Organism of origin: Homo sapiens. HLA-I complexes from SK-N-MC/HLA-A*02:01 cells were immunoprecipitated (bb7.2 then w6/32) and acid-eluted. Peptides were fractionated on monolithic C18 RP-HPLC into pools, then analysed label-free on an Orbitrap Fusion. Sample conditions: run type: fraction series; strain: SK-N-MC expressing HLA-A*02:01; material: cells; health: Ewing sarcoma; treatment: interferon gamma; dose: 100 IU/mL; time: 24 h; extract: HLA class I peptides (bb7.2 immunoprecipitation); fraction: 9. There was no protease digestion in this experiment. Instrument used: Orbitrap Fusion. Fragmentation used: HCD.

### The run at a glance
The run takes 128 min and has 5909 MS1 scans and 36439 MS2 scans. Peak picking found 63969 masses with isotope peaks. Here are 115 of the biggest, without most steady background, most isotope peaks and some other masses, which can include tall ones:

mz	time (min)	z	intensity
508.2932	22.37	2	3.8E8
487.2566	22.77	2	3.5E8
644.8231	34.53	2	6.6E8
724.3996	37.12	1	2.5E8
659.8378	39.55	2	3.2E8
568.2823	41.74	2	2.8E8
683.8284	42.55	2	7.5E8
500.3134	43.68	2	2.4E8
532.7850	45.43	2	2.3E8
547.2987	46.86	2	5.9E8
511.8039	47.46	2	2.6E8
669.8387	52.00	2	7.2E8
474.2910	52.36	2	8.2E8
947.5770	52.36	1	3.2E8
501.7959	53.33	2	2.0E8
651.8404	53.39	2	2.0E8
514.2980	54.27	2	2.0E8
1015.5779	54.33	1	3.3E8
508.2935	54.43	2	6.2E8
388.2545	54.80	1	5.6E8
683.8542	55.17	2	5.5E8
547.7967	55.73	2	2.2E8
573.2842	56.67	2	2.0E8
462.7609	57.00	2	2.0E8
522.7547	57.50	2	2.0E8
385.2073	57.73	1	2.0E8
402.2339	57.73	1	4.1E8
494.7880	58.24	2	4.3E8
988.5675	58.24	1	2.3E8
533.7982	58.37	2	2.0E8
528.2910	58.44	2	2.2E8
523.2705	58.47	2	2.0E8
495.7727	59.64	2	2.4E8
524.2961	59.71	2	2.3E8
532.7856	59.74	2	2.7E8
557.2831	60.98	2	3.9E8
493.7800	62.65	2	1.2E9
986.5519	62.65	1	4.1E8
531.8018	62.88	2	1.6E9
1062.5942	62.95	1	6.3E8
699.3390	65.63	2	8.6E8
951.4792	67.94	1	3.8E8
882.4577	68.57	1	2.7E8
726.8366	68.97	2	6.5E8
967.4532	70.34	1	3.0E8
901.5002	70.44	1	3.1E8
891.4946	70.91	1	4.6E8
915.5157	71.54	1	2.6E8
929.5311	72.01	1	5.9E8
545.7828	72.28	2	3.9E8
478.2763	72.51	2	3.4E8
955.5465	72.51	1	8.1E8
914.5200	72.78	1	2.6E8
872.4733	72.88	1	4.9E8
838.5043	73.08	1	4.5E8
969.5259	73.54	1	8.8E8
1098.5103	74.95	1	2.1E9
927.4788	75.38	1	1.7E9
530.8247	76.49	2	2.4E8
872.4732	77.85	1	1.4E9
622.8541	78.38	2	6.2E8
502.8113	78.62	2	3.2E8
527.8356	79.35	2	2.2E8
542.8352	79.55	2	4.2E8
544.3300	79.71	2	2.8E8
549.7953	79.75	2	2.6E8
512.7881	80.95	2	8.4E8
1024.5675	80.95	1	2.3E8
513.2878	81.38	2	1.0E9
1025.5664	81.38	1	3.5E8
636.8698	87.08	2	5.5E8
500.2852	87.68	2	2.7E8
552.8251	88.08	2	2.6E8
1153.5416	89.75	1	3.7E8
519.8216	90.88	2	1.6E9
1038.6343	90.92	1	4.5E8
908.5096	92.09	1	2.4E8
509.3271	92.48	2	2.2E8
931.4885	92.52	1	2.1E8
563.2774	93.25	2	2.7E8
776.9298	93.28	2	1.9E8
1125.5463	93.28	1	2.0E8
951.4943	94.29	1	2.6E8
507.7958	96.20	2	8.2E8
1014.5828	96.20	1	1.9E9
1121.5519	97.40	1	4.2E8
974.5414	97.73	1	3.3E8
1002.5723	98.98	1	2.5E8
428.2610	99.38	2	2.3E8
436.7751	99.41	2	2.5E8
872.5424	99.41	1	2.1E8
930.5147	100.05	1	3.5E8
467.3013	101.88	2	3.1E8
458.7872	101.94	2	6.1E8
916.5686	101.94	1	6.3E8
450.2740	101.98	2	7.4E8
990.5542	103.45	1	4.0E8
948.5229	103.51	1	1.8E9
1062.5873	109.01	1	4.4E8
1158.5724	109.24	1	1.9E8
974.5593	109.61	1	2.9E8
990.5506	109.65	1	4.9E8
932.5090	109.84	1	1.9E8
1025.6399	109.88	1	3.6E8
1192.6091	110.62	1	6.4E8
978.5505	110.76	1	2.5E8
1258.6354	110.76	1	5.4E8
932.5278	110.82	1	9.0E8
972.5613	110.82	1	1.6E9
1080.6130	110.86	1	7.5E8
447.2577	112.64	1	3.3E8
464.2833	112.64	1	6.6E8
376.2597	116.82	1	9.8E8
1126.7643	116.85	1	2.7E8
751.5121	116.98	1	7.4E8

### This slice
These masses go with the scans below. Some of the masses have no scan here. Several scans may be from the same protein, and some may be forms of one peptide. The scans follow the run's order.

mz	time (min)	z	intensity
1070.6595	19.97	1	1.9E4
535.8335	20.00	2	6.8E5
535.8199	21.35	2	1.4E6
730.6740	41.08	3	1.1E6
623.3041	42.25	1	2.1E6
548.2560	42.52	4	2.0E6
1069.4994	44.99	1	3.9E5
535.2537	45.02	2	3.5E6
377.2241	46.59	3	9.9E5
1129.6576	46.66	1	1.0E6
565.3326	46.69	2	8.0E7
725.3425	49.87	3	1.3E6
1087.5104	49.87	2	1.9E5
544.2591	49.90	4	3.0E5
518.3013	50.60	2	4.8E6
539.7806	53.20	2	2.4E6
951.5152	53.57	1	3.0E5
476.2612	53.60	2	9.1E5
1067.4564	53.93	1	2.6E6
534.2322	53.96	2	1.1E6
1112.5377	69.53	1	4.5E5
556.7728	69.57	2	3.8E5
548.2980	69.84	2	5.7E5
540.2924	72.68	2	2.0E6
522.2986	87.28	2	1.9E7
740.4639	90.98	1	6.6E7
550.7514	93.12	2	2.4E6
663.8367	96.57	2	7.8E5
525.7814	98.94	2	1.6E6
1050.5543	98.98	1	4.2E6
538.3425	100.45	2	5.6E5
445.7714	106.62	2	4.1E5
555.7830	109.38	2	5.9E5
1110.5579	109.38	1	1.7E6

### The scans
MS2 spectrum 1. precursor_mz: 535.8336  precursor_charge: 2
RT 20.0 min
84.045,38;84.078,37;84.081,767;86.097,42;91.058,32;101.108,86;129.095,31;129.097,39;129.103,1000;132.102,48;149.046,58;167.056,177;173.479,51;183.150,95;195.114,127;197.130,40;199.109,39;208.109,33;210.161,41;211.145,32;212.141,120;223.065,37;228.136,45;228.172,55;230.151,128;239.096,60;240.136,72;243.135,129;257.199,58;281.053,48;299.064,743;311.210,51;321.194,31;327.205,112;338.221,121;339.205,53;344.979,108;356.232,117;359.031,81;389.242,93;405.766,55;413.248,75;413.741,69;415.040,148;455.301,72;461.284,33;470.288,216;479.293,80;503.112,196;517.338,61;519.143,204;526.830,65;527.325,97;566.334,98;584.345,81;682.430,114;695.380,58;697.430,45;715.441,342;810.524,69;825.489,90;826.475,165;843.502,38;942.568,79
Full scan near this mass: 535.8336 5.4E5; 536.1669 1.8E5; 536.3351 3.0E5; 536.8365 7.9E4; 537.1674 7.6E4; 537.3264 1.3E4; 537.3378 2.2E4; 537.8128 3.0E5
Hits: {"KVQPTKKEL": 0.99}
Source protein: Bromodomain adjacent to zinc finger domain protein 1A (BAZ1A, Q9NRL2)
Marked peaks:
84.08 imm. K-NH3
715.44 y6+
470.29 b8++
826.48 y7-NH3+
243.14 y2-H2O+
338.22 b3-H2O+
356.23 b3+
682.43 b6+
327.21 internal PTK
527.33 precursor-NH3++
389.24 y3+
825.49 y7-H2O+
101.11 a1+
584.35 internal PTKKE
942.57 y8+
413.25 y7-H2O++
455.30 internal PTKK
810.52 b7+
413.74 y7-NH3++
526.83 precursor-H2O++
517.34 y4+
405.77 b7++
228.17 b2+
339.21 b3-NH3+
132.10 y1+
697.43 y6-H2O+
86.10 imm. L/I
210.16 b2-H2O+
84.05 imm. E-H2O
843.50 y7+
461.28 b8-H2O++
211.15 b2-NH3+

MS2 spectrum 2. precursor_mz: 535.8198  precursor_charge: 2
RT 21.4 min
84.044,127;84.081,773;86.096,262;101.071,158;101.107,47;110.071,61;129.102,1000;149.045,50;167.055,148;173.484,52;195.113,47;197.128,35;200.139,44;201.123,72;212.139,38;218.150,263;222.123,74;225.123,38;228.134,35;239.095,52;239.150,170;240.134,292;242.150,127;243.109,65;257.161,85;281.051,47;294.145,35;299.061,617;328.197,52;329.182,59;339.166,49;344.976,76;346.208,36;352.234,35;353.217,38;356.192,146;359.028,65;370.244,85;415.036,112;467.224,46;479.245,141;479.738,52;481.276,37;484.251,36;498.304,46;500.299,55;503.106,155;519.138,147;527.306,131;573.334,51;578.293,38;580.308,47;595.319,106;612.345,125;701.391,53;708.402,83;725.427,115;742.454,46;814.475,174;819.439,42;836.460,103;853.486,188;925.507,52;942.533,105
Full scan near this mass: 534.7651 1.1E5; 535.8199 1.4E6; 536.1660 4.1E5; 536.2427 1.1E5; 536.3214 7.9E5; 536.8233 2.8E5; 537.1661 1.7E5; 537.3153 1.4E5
Hits: {"KQIQNLQKA": 0.99}
Source protein: cAMP-dependent protein kinase type I-alpha regulatory subunit (PRKAR1A, P10644)
Marked peaks:
84.08 imm. K-NH3
240.13 b2-NH3+
218.15 y2+
86.10 imm. L/I
853.49 b7+
814.48 y7+
239.15 b2-H2O+
101.07 imm. Q
356.19 internal IQN
527.31 precursor-NH3++
84.04 imm. Q-NH3
612.35 b5+
725.43 b6+
595.32 b5-NH3+
942.53 y8+
836.46 b7-NH3+
370.24 b3+
257.16 b2+
708.40 b6-NH3+
201.12 y2-NH3+
329.18 y3-NH3+
701.39 y6+
925.51 y8-NH3+
328.20 y3-H2O+
573.33 y5+
101.11 a1+
498.30 b4+
200.14 y2-H2O+
353.22 b3-NH3+
481.28 b4-NH3+
346.21 y3+
484.25 internal QIQN
352.23 b3-H2O+

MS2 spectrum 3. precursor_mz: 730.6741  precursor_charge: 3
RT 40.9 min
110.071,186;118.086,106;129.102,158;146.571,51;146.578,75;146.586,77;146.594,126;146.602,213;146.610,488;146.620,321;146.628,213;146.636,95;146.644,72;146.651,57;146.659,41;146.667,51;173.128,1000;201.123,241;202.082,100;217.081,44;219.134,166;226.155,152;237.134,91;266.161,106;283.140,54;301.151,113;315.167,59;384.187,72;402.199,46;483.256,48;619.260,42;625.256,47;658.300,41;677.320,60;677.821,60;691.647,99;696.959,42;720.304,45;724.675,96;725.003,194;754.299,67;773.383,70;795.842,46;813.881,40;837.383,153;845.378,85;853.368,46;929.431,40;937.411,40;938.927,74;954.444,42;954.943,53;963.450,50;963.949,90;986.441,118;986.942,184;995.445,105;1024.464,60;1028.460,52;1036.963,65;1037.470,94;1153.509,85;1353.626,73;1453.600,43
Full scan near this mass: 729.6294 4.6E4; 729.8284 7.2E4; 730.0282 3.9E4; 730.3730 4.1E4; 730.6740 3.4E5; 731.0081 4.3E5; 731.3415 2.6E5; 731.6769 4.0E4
Hits: {"SLNSVVHKEDDEPKM[+15.9949]MDTV": 0.55, "SLNSVVHKEDDEPKMM[+15.9949]DTV": 0.40}
Source protein: Hsp90 co-chaperone Cdc37-like 1 (CDC37L1, Q7L3B6)
Marked peaks, taking the likeliest candidate:
173.13 a2+
201.12 b2+
725.00 precursor-NH3+++
110.07 imm. H
986.94 y17-NH3++
219.13 y2+
837.38 y7+
226.16 internal PK
986.44 b17++
301.15 internal NSV
118.09 y1+
266.16 internal HK
995.45 y17++
202.08 internal NS
724.68 precursor-H2O+++
1037.47 b18++ isotope
237.13 internal VH
963.95 y17-CH4SO++ isotope
845.38 y14++
1353.63 b12+
384.19 b4-H2O+
773.38 y7-CH4SO+
1036.96 b18++
677.82 b12++ isotope
677.32 b12++
315.17 b3+
283.14 internal NSV-H2O
1028.46 b18-NH3++
963.45 y17-CH4SO++
483.26 b5-H2O+
402.20 b4+
795.84 y13++
720.30 internal PKM[+15.9949]MDT
217.08 internal DT
1453.60 y12+
619.26 internal PKM[+15.9949]MD
929.43 y16-H2O++

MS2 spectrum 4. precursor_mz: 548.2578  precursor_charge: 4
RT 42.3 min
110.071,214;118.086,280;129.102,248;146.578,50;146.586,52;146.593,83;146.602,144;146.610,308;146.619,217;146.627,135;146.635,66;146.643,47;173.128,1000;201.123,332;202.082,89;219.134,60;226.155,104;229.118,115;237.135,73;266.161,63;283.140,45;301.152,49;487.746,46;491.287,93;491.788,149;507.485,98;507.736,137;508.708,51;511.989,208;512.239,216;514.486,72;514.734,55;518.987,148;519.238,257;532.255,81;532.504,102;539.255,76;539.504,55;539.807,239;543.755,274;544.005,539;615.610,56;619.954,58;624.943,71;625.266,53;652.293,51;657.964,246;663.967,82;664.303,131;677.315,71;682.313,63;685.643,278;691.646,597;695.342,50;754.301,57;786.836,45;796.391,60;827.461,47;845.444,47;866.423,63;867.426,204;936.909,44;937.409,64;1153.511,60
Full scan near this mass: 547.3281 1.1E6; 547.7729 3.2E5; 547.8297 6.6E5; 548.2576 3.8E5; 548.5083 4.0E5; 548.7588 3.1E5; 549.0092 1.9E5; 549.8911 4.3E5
Hits: {"SLNSVVHKEDDEPKM[+15.9949]MDTV": 0.30, "SLNSVVHKEDDEPKMM[+15.9949]DTV": 0.30}
Source protein: Hsp90 co-chaperone Cdc37-like 1 (CDC37L1, Q7L3B6), if the peptide is right
Marked peaks, taking the likeliest candidate:
173.13 a2+
691.65 b18+++
544.01 precursor-NH3++++
201.12 b2+
118.09 y1+
543.76 precursor-H2O++++
657.96 b17+++
110.07 imm. H
664.30 y17+++ isotope
226.16 internal PK
532.50 precursor-CH4SO++++ isotope
202.08 internal NS
663.97 y17+++
532.26 precursor-CH4SO++++
237.14 internal VH
677.32 b12++
266.16 internal HK
219.13 y2+
301.15 internal NSV
786.84 y13-H2O++
283.14 internal NSV-H2O

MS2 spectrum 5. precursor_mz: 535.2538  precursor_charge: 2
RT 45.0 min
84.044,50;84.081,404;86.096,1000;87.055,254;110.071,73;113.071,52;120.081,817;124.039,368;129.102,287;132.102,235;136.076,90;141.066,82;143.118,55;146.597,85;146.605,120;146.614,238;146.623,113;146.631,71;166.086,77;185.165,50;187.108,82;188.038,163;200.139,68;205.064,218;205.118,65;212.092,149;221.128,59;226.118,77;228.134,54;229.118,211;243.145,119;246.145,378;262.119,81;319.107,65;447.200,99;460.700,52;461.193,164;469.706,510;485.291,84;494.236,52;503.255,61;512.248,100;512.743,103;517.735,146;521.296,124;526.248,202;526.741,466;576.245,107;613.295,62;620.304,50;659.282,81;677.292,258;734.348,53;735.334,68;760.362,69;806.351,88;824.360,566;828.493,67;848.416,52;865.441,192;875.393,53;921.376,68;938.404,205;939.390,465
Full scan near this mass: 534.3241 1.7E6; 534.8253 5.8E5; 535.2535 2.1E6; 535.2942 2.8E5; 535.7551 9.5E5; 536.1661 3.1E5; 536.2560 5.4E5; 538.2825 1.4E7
Hits: {"GM[+15.9949]NKETFNL": 0.99}
Source protein: T-complex protein 11-like protein 2 (TCP11L2, Q8N4U5)
Marked peaks:
86.10 imm. L/I
120.08 imm. F
824.36 b7+
469.71 b8++
526.74 precursor-NH3++
84.08 imm. K-NH3
246.15 y2+
677.29 b6+
87.06 imm. N
132.10 y1+
205.06 b2+
229.12 y2-NH3+
938.40 b8+
526.25 precursor-H2O++
865.44 y7+
461.19 b8-NH3++
243.15 internal NK
576.25 b5+
512.25 b5-CH4SO+
447.20 b4+
806.35 b7-H2O+
141.07 b2-CH4SO+
659.28 b6-H2O+
262.12 internal FN
760.36 b7-CH4SO+
921.38 b8-NH3+
319.11 b3+
613.30 b6-CH4SO+
503.26 precursor-CH4SO++
228.13 y2-H2O+
848.42 y7-NH3+
460.70 b8-H2O++
84.04 imm. E-H2O

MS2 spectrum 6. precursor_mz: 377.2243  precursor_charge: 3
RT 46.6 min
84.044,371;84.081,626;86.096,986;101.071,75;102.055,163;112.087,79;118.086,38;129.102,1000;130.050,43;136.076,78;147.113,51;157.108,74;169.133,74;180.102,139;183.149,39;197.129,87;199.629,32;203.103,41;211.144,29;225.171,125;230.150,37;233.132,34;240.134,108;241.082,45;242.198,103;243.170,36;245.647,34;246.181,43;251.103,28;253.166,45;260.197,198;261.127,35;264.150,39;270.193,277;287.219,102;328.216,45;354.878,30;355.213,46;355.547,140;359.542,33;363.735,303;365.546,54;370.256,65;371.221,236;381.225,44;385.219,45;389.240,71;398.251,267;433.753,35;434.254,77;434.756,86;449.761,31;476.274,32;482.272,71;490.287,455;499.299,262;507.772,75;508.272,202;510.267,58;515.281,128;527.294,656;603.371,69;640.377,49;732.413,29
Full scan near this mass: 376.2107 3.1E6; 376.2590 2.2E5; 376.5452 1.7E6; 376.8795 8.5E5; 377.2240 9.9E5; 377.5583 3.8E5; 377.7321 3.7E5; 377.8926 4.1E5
Hits: {"RLQELTEKL": 0.99}
Source protein: T-complex protein 11-like protein 2 (TCP11L2, Q8N4U5)
Marked peaks:
86.10 imm. L/I
527.29 b4+
84.08 imm. K-NH3
490.29 y4+
84.04 imm. E-H2O
270.19 b2+
398.25 b3+
499.30 a4+
260.20 y2+
102.06 imm. E
242.20 a2+
112.09 imm. R-NH3
101.07 imm. Q
389.24 y3+
603.37 y5+
370.26 a3+
510.27 b4-NH3+
640.38 b5+
253.17 b2-NH3+
381.23 b3-NH3+
264.15 b4++
243.17 y2-NH3+
245.65 y4++
199.63 b3++
732.41 y6+

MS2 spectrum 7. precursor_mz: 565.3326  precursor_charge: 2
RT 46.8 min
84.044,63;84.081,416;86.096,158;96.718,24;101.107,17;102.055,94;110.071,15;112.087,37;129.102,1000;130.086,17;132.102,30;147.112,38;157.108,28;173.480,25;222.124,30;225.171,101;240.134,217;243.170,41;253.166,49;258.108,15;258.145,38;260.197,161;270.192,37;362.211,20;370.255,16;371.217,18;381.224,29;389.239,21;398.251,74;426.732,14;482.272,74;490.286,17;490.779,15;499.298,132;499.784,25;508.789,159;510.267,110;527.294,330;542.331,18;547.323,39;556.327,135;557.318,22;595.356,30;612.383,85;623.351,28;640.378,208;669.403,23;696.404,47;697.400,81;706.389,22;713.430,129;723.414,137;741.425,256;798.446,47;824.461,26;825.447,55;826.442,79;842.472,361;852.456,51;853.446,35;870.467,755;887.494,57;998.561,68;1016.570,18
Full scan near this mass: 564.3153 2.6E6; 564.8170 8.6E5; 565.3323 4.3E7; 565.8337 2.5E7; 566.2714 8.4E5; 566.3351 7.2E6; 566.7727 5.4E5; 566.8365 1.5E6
Same neutral mass as scan 6, in a different charge state and at about the same time. Recurring here: scan 6's b2+, b3+, b4+, b5+, y2+, y3+ and y4+.
Hits: {"RLQELTEKL": 0.99}
Source protein: T-complex protein 11-like protein 2 (TCP11L2, Q8N4U5)
Marked peaks:
870.47 b7+
84.08 imm. K-NH3
842.47 a7+
527.29 b4+
741.43 b6+
240.13 internal EK-H2O
640.38 b5+
260.20 y2+
86.10 imm. L/I
723.41 b6-H2O+
556.33 precursor-H2O++
499.30 a4+
713.43 a6+
510.27 b4-NH3+
102.06 imm. E
612.38 a5+
398.25 b3+
998.56 b8+
84.04 imm. E-H2O
852.46 b7-H2O+
253.17 b2-NH3+
243.17 y2-NH3+
258.15 internal EK
112.09 imm. R-NH3
270.19 b2+
853.45 b7-NH3+
132.10 y1+
381.22 b3-NH3+
623.35 b5-NH3+
499.78 b8++
389.24 y3+
362.21 b6-H2O++
371.22 b6++
490.29 y4+
101.11 imm. K
370.26 a3+
258.11 internal QE
490.78 b8-H2O++
426.73 b7-H2O++

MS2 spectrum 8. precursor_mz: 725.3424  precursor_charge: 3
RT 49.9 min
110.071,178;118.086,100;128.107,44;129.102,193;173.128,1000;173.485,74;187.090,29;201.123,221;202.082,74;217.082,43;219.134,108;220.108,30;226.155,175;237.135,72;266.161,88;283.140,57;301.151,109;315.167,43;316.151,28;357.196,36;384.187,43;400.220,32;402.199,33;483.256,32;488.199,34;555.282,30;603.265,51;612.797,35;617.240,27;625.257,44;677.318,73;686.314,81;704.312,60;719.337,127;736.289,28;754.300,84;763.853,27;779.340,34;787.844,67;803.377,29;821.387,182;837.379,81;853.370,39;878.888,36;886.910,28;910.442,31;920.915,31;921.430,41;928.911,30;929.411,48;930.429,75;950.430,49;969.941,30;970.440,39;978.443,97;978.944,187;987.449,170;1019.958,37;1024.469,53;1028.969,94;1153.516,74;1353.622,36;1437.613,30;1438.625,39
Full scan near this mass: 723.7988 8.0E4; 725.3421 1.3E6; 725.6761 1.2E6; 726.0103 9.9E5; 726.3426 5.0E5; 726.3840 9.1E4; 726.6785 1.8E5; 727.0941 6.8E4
Hits: {"SLNSVVHKEDDEPKMMDTV": 0.99}
Source protein: Hsp90 co-chaperone Cdc37-like 1 (CDC37L1, Q7L3B6)
Marked peaks:
173.13 a2+
201.12 b2+
978.94 y17-NH3++
821.39 y7+
110.07 imm. H
226.16 internal PK
987.45 y17++
719.34 precursor-H2O+++
301.15 internal NSV
219.13 y2+
118.09 y1+
978.44 b17++
1028.97 b18++
266.16 internal HK
837.38 y14++
930.43 y16++
202.08 internal NS
677.32 b12++
237.14 internal VH
787.84 y13++
704.31 internal PKMMDT
283.14 internal NSV-H2O
603.27 internal PKMMD
950.43 y8+
315.17 b3+
217.08 internal DT
384.19 b4-H2O+
921.43 y16-H2O++
1438.63 y12+ isotope
1019.96 b18-H2O++
357.20 internal PKM
1353.62 b12+
612.80 b11++
488.20 internal KEDD
402.20 b4+
483.26 b5-H2O+
400.22 internal NSVV
1437.61 y12+
555.28 b10++
803.38 y7-H2O+
886.91 y15++
316.15 y3-H2O+

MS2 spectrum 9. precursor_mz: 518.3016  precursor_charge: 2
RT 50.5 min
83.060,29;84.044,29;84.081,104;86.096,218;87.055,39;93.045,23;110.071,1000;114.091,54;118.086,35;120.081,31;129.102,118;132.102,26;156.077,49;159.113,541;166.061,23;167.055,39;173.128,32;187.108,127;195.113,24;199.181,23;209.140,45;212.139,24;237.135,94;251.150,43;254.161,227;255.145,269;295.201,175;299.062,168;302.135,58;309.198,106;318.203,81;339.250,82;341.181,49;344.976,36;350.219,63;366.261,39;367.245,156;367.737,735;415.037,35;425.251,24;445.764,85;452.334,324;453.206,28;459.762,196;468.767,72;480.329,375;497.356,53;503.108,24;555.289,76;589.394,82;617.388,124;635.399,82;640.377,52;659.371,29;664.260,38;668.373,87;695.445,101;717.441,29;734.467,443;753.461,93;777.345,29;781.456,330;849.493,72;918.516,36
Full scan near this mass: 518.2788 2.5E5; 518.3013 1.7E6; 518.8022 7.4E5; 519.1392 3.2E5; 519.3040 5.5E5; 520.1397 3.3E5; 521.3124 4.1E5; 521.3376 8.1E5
Hits: {"SVDPRLIHV": 0.99}
Source protein: Lysine-specific demethylase 3B (KDM3B, Q7LBC6)
Marked peaks:
110.07 imm. H
367.74 y6++
159.11 a2+
734.47 y6+
480.33 internal PRLI
781.46 b7+
255.15 y2+
254.16 internal PR
86.10 imm. L/I
459.76 b8++
367.25 internal PRL
187.11 b2+
617.39 internal PRLIH
237.14 y2-H2O+
753.46 a7+
668.37 b6+
555.29 b5+
849.49 y7+
350.22 y3-H2O+
302.14 b3+
640.38 a6+
251.15 internal IH
918.52 b8+
118.09 y1+
717.44 y6-NH3+
425.25 y7++

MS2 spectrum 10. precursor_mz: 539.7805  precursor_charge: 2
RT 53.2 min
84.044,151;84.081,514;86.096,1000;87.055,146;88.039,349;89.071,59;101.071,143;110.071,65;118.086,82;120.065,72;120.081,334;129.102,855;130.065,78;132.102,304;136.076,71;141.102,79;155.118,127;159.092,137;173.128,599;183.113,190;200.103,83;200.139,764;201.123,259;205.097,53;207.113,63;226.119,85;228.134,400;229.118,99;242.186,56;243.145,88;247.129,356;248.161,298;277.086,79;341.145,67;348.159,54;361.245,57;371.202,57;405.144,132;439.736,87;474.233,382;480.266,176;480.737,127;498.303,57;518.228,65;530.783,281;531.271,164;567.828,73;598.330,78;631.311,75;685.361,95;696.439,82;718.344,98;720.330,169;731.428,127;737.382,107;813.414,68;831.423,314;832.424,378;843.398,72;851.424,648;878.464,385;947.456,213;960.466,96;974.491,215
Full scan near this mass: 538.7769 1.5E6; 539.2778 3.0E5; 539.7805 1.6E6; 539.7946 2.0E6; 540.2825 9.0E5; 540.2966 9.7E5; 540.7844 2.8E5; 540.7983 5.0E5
Hits: {"NLNKQSFDL": 0.95}
Source protein: Sister chromatid cohesion protein PDS5 homolog A (PDS5A, Q29RF7)
Marked peaks:
86.10 imm. L/I
200.14 a2+
851.42 y7+
84.08 imm. K-NH3
228.13 b2+
474.23 b8++
832.42 b7+
247.13 y2+
88.04 imm. D
120.08 imm. F
132.10 y1+
947.46 b8+
531.27 precursor-NH3++
84.04 imm. Q-NH3
87.06 a1+
101.07 imm. Q
737.38 y6+
229.12 y2-H2O+
685.36 b6+
243.15 internal NK
598.33 b5+
371.20 internal NKQ

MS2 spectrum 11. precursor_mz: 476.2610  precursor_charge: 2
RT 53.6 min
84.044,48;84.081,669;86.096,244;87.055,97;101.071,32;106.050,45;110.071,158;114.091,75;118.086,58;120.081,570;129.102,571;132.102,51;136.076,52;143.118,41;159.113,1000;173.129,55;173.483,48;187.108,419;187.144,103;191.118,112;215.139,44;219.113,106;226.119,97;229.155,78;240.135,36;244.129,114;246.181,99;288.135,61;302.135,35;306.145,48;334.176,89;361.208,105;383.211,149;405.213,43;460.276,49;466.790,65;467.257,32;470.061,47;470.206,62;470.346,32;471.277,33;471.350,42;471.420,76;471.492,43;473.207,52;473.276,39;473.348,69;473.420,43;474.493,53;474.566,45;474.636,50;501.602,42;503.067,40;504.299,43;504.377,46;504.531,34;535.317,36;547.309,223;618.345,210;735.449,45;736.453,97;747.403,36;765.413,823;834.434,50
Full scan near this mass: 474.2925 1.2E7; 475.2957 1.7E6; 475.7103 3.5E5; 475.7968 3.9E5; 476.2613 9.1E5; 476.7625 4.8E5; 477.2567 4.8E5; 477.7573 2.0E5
Hits: {"SVFASVDKV": 0.99}
Source protein: Protein CLEC16A (CLEC16A, Q2KHT3)
Marked peaks:
159.11 a2+
765.41 y7+
84.08 imm. K-NH3
120.08 imm. F
187.11 b2+
547.31 y5+
618.35 y6+
383.21 y7++
244.13 internal DK
191.12 internal FA-CO
219.11 internal FA
361.21 y3+
246.18 y2+
334.18 b3+
229.16 y2-NH3+
288.14 internal FAS-H2O
118.09 y1+
834.43 b8+
460.28 y4+
306.15 internal FAS
405.21 b4+
747.40 y7-H2O+
302.14 internal SVD
467.26 precursor-H2O++

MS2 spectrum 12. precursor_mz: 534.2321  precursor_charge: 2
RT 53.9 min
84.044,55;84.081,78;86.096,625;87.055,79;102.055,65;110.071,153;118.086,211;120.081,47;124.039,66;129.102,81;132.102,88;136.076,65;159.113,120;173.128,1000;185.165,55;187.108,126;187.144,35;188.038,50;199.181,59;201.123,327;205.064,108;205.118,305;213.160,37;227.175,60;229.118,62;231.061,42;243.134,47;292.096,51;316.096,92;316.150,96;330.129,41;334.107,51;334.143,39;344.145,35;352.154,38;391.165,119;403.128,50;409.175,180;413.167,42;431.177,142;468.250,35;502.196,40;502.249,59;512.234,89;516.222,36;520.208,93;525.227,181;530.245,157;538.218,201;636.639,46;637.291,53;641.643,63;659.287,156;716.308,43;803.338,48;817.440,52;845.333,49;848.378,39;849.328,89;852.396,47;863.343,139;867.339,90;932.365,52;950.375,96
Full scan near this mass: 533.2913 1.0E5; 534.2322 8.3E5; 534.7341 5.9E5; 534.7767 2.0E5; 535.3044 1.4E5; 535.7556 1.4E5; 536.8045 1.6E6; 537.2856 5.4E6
Hits: {"SLDDVEGM[+15.9949]SV": 0.99}
Source protein: E3 ubiquitin-protein ligase RNF34 (RNF34, Q969K3)
Marked peaks:
173.13 a2+
86.10 imm. L/I
201.12 b2+
205.12 y2+
118.09 y1+
538.22 y5+
525.23 precursor-H2O++
409.18 y4+
530.25 b5+
659.29 b6+
431.18 b4+
863.34 b8+
187.11 y2-H2O+
391.17 y4-H2O+
205.06 internal GM[+15.9949]
950.38 b9+
316.15 b3+
520.21 y5-H2O+
316.10 internal EGM[+15.9949]-H2O
867.34 y8+
512.23 b5-H2O+
849.33 y8-H2O+
102.06 imm. E
229.12 internal LD
502.25 a5+
84.04 imm. E-H2O
637.29 y6+
932.37 b9-H2O+
334.11 internal EGM[+15.9949]
292.10 internal GM[+15.9949]S
845.33 b8-H2O+
803.34 y8-CH4SO+
716.31 b7+
413.17 b4-H2O+
231.06 internal DD
330.13 internal DDV
334.14 y3-H2O+
352.15 y3+
344.15 internal LDD

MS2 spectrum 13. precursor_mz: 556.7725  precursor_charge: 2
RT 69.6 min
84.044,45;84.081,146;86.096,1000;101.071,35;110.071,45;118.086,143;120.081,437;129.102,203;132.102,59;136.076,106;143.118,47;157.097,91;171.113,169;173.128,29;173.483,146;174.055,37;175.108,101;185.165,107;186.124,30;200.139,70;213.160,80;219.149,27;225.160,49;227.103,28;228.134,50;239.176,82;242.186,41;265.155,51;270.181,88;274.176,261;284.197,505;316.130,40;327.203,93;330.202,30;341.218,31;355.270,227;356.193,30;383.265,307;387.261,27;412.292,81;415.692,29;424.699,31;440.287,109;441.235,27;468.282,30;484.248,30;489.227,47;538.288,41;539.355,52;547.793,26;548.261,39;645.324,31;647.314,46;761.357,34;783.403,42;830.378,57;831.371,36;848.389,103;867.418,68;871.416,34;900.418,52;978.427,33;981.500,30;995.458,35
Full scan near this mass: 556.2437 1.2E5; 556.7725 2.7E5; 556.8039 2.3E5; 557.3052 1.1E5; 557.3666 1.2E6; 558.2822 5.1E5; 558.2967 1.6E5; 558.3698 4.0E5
Hits: {"NIQQYNSFV": 0.99}
Source protein: cAMP-dependent protein kinase type I-alpha regulatory subunit (PRKAR1A, P10644)
Marked peaks:
86.10 imm. L/I
120.08 imm. F
118.09 y1+
136.08 imm. Y
848.39 b7+
200.14 a2+
830.38 b7-H2O+
265.16 y2+
228.13 b2+
647.31 b5+
84.04 imm. Q-NH3
548.26 precursor-NH3++
831.37 b7-NH3+
995.46 b8+
101.07 imm. Q
761.36 b6+
978.43 b8-NH3+
484.25 b4+
356.19 b3+

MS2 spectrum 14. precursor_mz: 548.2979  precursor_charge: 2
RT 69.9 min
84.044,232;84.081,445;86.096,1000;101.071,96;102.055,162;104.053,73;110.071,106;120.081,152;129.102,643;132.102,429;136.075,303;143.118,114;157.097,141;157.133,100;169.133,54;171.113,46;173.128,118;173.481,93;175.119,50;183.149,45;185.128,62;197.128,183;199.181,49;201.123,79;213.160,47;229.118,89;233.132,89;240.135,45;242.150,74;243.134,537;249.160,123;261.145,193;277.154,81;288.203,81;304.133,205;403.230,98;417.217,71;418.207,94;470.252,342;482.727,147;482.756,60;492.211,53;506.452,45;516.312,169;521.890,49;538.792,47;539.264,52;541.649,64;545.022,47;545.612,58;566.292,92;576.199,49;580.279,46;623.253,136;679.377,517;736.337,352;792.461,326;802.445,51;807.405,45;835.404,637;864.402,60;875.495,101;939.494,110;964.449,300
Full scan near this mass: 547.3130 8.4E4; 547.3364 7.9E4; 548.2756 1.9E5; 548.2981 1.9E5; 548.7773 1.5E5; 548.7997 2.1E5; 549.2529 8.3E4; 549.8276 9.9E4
Hits: {"GVM[+15.9949]IYIDRI": 0.99}
Source protein: Erlin-1 (ERLIN1, O75477)
Marked peaks:
86.10 imm. L/I
129.10 a2+
679.38 y5+
132.10 y1+
470.25 y7++
792.46 y6+
136.08 imm. Y
304.13 b3+
516.31 y4+
157.10 b2+
249.16 internal IY-CO
939.49 y7+
875.50 y7-CH4SO+
403.23 y3+
229.12 internal ID
288.20 y2+
277.15 internal IY
201.12 internal ID-CO
104.05 imm. M
417.22 b4+
580.28 b5+
240.14 b3-CH4SO+

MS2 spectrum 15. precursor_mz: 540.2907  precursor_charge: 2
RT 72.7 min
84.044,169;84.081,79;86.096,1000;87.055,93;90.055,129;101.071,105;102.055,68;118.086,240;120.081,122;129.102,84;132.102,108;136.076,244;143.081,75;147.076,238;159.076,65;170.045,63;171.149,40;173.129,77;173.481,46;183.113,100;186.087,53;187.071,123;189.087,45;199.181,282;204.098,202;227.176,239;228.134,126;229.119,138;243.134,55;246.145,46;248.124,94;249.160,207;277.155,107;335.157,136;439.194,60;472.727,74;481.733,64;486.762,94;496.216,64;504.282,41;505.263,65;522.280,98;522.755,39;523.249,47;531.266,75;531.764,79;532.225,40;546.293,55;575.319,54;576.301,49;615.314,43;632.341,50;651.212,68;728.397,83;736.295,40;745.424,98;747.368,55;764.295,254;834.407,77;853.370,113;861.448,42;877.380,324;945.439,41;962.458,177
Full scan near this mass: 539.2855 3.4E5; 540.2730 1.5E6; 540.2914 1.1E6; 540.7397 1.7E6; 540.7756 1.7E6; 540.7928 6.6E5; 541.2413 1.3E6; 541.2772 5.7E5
Hits: {"YILNAGLSTGA": 0.99}
Source protein: Cadherin-11 (CDH11, P55287)
Marked peaks:
86.10 imm. L/I
136.08 imm. Y
147.08 y2+
249.16 a2+
335.16 y4+
90.06 y1+
277.16 b2+
745.42 b7+
248.12 y3+
87.06 imm. N
728.40 b7-NH3+
505.26 y6+
575.32 b5+
632.34 b6+
576.30 y7+
615.31 b6-NH3+
504.28 b4+

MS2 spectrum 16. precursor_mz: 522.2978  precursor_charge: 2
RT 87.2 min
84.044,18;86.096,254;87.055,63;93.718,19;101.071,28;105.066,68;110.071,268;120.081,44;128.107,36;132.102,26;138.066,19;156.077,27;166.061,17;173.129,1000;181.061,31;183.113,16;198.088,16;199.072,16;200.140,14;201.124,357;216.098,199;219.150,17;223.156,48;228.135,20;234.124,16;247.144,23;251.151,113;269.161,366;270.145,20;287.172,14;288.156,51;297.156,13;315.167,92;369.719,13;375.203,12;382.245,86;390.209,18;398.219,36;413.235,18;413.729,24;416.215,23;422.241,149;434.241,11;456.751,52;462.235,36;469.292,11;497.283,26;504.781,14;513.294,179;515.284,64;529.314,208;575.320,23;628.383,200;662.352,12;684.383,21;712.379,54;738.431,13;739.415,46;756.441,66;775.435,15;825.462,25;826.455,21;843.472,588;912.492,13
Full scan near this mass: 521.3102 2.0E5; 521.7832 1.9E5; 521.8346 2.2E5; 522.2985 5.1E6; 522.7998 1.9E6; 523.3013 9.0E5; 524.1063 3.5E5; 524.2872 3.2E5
Hits: {"SLSQVFLHL": 0.99}
Source protein: Bromodomain adjacent to zinc finger domain protein 1A (BAZ1A, Q9NRL2)
Marked peaks:
173.13 a2+
843.47 y7+
269.16 y2+
201.12 b2+
110.07 imm. H
86.10 imm. L/I
529.31 y4+
628.38 y5+
216.10 internal SQ
513.29 precursor-H2O++
422.24 y7++
251.15 y2-H2O+
315.17 internal SQV
382.25 y3+
756.44 y6+
515.28 b5+
456.75 b8++
288.16 b3+
739.42 y6-NH3+
120.08 imm. F
398.22 internal FLH
462.24 internal SQVF
101.07 imm. Q
132.10 y1+
825.46 y7-H2O+
413.73 y7-NH3++
247.14 internal VF
416.22 b4+
826.46 y7-NH3+
270.15 b3-H2O+
228.14 internal QV
84.04 imm. Q-NH3
413.24 y7-H2O++
219.15 internal VF-CO
198.09 internal SQ-H2O
183.11 b2-H2O+
775.44 b7+
200.14 internal QV-CO
297.16 internal SQV-H2O
912.49 b8+
375.20 internal QVF
662.35 b6+

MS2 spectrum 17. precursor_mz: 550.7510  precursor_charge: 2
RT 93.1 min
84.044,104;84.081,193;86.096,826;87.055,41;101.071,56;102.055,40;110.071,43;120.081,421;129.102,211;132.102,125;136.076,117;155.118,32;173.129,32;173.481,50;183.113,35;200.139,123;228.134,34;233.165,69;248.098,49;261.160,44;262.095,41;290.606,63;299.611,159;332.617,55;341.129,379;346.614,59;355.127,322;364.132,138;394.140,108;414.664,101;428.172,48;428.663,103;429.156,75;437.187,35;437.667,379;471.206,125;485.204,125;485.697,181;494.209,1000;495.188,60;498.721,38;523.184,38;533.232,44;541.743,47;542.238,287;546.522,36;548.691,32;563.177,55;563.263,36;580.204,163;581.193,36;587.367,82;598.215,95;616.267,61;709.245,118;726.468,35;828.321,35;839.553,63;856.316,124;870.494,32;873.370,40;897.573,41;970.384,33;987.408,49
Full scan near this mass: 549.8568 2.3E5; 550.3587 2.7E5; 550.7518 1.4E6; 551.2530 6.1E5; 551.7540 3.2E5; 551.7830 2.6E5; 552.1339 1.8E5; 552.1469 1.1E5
Hits: not identified

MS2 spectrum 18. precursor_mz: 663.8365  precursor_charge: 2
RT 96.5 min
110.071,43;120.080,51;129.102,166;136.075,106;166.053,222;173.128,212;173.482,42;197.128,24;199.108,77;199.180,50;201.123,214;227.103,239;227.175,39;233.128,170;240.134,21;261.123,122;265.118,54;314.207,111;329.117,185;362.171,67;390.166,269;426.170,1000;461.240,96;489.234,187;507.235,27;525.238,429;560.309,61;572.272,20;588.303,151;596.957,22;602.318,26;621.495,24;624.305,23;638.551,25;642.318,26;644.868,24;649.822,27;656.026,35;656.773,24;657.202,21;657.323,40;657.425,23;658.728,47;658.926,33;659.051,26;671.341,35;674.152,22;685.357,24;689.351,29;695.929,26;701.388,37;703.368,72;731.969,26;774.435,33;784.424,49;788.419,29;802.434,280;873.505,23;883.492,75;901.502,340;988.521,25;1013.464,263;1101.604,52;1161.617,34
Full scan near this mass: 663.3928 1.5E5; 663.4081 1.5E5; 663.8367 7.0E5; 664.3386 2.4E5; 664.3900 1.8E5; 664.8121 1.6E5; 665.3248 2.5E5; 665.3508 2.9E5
Hits: {"SLLPEYVVPYM[+15.9949]": 0.99}
Source protein: Sister chromatid cohesion protein PDS5 homolog A (PDS5A, Q29RF7)
Marked peaks:
426.17 y3+
525.24 y4+
901.50 b8+
802.43 b7+
390.17 internal PEY
1013.46 y8+
227.10 internal PE
166.05 y1+
201.12 b2+
173.13 a2+
489.23 internal PEYV
329.12 y2+
233.13 internal PY-CO
588.30 internal PEYVV
261.12 internal PY
314.21 b3+
136.08 imm. Y
461.24 y4-CH4SO+
199.11 internal PE-CO
883.49 b8-H2O+
703.37 b6+
362.17 y3-CH4SO+
560.31 y5-CH4SO+
265.12 y2-CH4SO+
199.18 internal LL-CO
784.42 b7-H2O+
227.18 internal LL
1161.62 b10+
774.44 a7+
685.36 b6-H2O+
197.13 internal VP
873.51 a8+
624.31 y5+

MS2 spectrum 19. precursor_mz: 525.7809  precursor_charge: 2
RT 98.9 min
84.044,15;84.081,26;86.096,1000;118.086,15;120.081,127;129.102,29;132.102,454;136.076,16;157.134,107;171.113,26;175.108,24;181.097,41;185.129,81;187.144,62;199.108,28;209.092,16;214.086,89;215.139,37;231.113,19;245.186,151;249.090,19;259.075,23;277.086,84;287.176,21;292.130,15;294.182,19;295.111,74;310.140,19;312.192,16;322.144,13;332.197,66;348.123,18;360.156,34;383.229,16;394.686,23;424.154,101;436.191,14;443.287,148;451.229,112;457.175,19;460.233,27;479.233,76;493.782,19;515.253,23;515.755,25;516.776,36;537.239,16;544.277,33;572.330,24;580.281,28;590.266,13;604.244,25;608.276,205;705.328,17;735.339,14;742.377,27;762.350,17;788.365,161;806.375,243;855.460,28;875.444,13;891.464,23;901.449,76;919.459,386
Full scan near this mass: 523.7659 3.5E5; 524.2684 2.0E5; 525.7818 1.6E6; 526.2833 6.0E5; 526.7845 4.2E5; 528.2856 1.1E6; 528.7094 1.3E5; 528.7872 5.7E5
Hits: {"ALFM[+15.9949]EPTLL": 0.99}
Source protein: ATP-binding cassette sub-family F member 1 (ABCF1, Q8NE71)
Marked peaks:
86.10 imm. L/I
132.10 y1+
919.46 b8+
806.38 b7+
608.28 b5+
788.37 b7-H2O+
245.19 y2+
443.29 y4+
120.08 imm. F
157.13 a2+
424.15 internal FM[+15.9949]E
277.09 internal M[+15.9949]E
185.13 b2+
479.23 b4+
901.45 b8-H2O+
295.11 internal FM[+15.9949]
332.20 b3+
187.14 internal TL-CO
181.10 internal PT-H2O
215.14 internal TL
516.78 precursor-H2O++
544.28 b5-CH4SO+
580.28 a5+
199.11 internal PT
855.46 b8-CH4SO+
742.38 b7-CH4SO+
171.11 internal PT-CO
572.33 y5+
891.46 a8+
259.08 internal M[+15.9949]E-H2O
294.18 internal PTL-H2O
249.09 internal M[+15.9949]E-CO
493.78 precursor-CH4SO++
705.33 b6+
312.19 internal PTL
537.24 internal LFM[+15.9949]E
84.04 imm. E-H2O
590.27 b5-H2O+

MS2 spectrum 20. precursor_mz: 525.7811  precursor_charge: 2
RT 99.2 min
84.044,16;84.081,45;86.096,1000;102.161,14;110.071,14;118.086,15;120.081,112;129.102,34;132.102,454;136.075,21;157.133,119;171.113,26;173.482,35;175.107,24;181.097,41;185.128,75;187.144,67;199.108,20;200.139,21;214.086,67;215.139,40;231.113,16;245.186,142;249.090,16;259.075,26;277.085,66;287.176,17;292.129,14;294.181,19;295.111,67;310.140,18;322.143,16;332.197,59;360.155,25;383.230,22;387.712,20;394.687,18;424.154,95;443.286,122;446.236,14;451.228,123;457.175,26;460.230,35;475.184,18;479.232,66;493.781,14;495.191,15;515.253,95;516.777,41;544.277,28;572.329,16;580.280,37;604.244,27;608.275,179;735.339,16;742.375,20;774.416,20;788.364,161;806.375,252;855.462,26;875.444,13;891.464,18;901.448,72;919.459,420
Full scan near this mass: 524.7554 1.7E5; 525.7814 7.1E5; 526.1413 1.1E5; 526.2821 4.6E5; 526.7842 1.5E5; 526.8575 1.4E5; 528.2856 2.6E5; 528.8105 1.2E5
Same precursor as scan 19 and at about the same time. The peaks in common include scan 19's b4+, b5+, b7+, b8+, y1+, y2+, y4+ and y5+.
Hits: {"ALFM[+15.9949]EPTLL": 0.99}
Source protein: ATP-binding cassette sub-family F member 1 (ABCF1, Q8NE71)
Marked peaks:
86.10 imm. L/I
132.10 y1+
919.46 b8+
806.38 b7+
608.28 b5+
788.36 b7-H2O+
245.19 y2+
443.29 y4+
157.13 a2+
120.08 imm. F
424.15 internal FM[+15.9949]E
185.13 b2+
901.45 b8-H2O+
295.11 internal FM[+15.9949]
187.14 internal TL-CO
277.09 internal M[+15.9949]E
479.23 b4+
332.20 b3+
181.10 internal PT-H2O
516.78 precursor-H2O++
215.14 internal TL
580.28 a5+
544.28 b5-CH4SO+
855.46 b8-CH4SO+
259.08 internal M[+15.9949]E-H2O
171.11 internal PT-CO
742.38 b7-CH4SO+
199.11 internal PT
475.18 internal M[+15.9949]EPT
891.46 a8+
572.33 y5+
84.04 imm. E-H2O
249.09 internal M[+15.9949]E-CO
493.78 precursor-CH4SO++

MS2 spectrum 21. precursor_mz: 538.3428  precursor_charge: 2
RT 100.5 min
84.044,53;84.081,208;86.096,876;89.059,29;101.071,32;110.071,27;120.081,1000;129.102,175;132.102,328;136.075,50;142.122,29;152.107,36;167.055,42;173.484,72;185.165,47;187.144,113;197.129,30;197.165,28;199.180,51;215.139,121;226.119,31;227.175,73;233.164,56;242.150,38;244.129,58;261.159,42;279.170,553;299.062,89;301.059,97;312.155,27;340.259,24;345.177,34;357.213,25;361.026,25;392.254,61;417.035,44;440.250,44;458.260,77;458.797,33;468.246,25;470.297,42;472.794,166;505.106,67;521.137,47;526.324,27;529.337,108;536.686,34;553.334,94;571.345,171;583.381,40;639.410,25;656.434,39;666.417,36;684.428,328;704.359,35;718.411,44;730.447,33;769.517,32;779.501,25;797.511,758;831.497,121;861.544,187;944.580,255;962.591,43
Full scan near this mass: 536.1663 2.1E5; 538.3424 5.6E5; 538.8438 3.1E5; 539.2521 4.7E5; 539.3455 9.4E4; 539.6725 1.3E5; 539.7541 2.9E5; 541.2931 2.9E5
Hits: {"LTDKLLIFL": 0.98}
Source protein: Vesicle transport protein SEC20 (BNIP1, Q12981)
Marked peaks:
120.08 imm. F
86.10 imm. L/I
797.51 b7+
279.17 y2+
684.43 b6+
132.10 y1+
944.58 b8+
84.08 imm. K-NH3
861.54 y7+
571.35 b5+
472.79 b8++
215.14 b2+
187.14 a2+
529.34 precursor-H2O++
553.33 b5-H2O+
458.26 b4+
227.18 internal LL
392.25 y3+
244.13 internal DK
199.18 internal LL-CO
440.25 b4-H2O+
962.59 y8+
261.16 y2-H2O+
470.30 internal DKLL
656.43 a6+
666.42 b6-H2O+
345.18 internal TDK
769.52 a7+
197.13 b2-H2O+
312.16 b3-H2O+
357.21 internal DKL
779.50 b7-H2O+
340.26 internal LLI

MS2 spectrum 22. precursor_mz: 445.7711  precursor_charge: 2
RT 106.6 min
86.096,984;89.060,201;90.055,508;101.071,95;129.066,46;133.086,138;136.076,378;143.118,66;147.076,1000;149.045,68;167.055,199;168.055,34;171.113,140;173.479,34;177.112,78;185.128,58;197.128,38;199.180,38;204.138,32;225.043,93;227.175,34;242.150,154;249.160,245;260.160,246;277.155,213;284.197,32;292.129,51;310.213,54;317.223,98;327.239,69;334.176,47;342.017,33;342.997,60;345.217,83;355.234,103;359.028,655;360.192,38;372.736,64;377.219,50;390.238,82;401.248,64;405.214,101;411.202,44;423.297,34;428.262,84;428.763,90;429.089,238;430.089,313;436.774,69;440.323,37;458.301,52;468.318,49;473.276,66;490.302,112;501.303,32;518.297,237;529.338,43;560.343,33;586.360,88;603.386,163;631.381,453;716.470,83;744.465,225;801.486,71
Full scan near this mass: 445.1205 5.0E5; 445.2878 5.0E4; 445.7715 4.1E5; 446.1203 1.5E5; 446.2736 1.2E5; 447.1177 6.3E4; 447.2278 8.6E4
Hits: {"ALGYLLLGA": 0.55, "YLLAGILGA": 0.30}
Marked peaks, taking the likeliest candidate:
147.08 y2+
86.10 imm. L/I
90.06 y1+
631.38 b6+
136.08 imm. Y
260.16 y3+
249.16 internal YL-CO
518.30 b5+
744.47 b7+
277.16 internal YL
603.39 a6+
242.15 b3+
171.11 internal LG
490.30 a5+
355.23 y4-H2O+
405.21 b4+
716.47 a7+
390.24 internal YLL
801.49 b8+
143.12 internal LG-CO
185.13 b2+
377.22 a4+
334.18 internal LGY
129.07 y2-H2O+
199.18 internal LL-CO
227.18 internal LL
284.20 internal LLG

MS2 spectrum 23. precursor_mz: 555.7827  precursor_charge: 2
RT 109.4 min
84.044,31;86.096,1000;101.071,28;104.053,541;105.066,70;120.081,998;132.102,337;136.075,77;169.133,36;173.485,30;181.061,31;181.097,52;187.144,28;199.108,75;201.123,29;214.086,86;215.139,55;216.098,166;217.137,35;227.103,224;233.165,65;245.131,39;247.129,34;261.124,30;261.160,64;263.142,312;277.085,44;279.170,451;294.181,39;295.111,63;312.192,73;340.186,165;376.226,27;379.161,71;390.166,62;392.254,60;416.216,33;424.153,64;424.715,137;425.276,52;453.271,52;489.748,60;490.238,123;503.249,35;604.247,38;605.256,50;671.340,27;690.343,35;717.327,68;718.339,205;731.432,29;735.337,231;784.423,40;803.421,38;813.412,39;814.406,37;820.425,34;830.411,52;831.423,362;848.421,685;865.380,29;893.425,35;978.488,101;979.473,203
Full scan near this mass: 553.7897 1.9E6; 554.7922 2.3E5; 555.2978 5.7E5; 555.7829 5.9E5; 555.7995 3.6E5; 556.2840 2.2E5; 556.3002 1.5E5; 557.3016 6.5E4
Hits: {"FM[+15.9949]EPTLLML": 0.99}
Source protein: ATP-binding cassette sub-family F member 1 (ABCF1, Q8NE71)
Marked peaks:
86.10 imm. L/I
120.08 imm. F
848.42 b7+
104.05 imm. M
132.10 y1+
263.14 y2+
735.34 b6+
227.10 internal EP
199.11 internal PT
312.19 internal PTL
717.33 b6-H2O+
424.15 b3+
295.11 b2+
215.14 internal TL
425.28 internal PTLL
830.41 b7-H2O+
181.10 internal PT-H2O
277.09 internal M[+15.9949]E
784.42 b7-CH4SO+
245.13 y2-H2O+
294.18 internal PTL-H2O
604.25 b5-H2O+
820.43 a7+
84.04 imm. E-H2O
187.14 internal TL-CO
671.34 b6-CH4SO+
376.23 y3+
Apparently also in the isolation window: SQYPEIIFL, 2+, precursor 555.30. Ions: b2+ 216.10, y2+ 279.17, b3+ 379.16, y3+ 392.25, b5+ 605.26, b6+ 718.34, y6+ 731.43, b7+ 831.42, b8+ 978.49

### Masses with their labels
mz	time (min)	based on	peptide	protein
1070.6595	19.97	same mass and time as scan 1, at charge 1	KVQPTKKEL	BAZ1A
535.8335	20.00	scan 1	KVQPTKKEL	BAZ1A
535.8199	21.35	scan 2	KQIQNLQKA	PRKAR1A
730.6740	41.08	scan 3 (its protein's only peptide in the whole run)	SLNSVVHKEDDEPKM[+15.9949]MDTV (site uncertain)	CDC37L1 (rests on one peptide)
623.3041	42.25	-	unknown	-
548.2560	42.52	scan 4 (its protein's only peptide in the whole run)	SLNSVVHKEDDEPKM[+15.9949]MDTV (only a guess)	CDC37L1, if the peptide is right (rests on one peptide)
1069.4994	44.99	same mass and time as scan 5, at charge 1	GM[+15.9949]NKETFNL	TCP11L2
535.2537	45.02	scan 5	GM[+15.9949]NKETFNL	TCP11L2
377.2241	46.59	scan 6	RLQELTEKL	TCP11L2
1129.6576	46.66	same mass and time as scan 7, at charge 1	RLQELTEKL	TCP11L2
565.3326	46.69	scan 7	RLQELTEKL	TCP11L2
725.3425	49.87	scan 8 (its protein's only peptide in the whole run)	SLNSVVHKEDDEPKMMDTV	CDC37L1 (rests on one peptide)
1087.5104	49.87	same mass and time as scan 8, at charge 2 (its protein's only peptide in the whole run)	SLNSVVHKEDDEPKMMDTV	CDC37L1 (rests on one peptide)
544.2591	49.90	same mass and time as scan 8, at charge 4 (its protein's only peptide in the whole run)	SLNSVVHKEDDEPKMMDTV	CDC37L1 (rests on one peptide)
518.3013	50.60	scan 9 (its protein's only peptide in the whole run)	SVDPRLIHV	KDM3B (rests on one peptide)
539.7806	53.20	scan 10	NLNKQSFDL	PDS5A
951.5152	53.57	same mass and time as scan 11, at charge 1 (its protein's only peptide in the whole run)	SVFASVDKV	CLEC16A (rests on one peptide)
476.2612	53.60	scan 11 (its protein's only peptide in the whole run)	SVFASVDKV	CLEC16A (rests on one peptide)
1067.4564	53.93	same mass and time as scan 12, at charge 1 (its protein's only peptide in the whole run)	SLDDVEGM[+15.9949]SV	RNF34 (rests on one peptide)
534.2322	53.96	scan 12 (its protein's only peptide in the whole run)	SLDDVEGM[+15.9949]SV	RNF34 (rests on one peptide)
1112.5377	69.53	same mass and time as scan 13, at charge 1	NIQQYNSFV	PRKAR1A
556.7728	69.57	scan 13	NIQQYNSFV	PRKAR1A
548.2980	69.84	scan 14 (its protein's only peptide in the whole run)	GVM[+15.9949]IYIDRI	ERLIN1 (rests on one peptide)
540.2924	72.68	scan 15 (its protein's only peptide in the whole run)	YILNAGLSTGA	CDH11 (rests on one peptide)
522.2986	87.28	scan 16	SLSQVFLHL	BAZ1A
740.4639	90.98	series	likely a PEG-type polymer or detergent, in a series 44.026 Da apart in neutral mass	-
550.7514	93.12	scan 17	unknown	-
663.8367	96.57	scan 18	SLLPEYVVPYM[+15.9949]	PDS5A
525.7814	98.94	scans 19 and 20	ALFM[+15.9949]EPTLL	ABCF1
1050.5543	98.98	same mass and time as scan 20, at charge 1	ALFM[+15.9949]EPTLL	ABCF1
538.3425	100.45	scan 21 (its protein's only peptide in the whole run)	LTDKLLIFL	BNIP1 (rests on one peptide)
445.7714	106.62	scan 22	ALGYLLLGA (uncertain)	-
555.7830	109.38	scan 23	FM[+15.9949]EPTLLML	ABCF1
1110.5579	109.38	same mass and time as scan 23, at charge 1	FM[+15.9949]EPTLLML	ABCF1

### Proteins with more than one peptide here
- Scans 1 and 16: 2 peptides of Bromodomain adjacent to zinc finger domain protein 1A (BAZ1A, Q9NRL2). These scans cover residues 193-201 and 1125-1133 of its 1556 residues.
- Scans 2 and 13: 2 peptides of cAMP-dependent protein kinase type I-alpha regulatory subunit (PRKAR1A, P10644). These scans cover residues 63-71 and 369-377 of its 381 residues.
- Scans 5, 6 and 7: 2 peptides of T-complex protein 11-like protein 2 (TCP11L2, Q8N4U5). These scans cover residues 328-336 and 377-385 of its 519 residues.
- Scans 10 and 18: 2 peptides of Sister chromatid cohesion protein PDS5 homolog A (PDS5A, Q29RF7). These scans cover residues 219-227 and 995-1005 of its 1337 residues.
- Scans 19, 20 and 23: 2 peptides of ATP-binding cassette sub-family F member 1 (ABCF1, Q8NE71). These scans cover residues 465-475 of its 845 residues.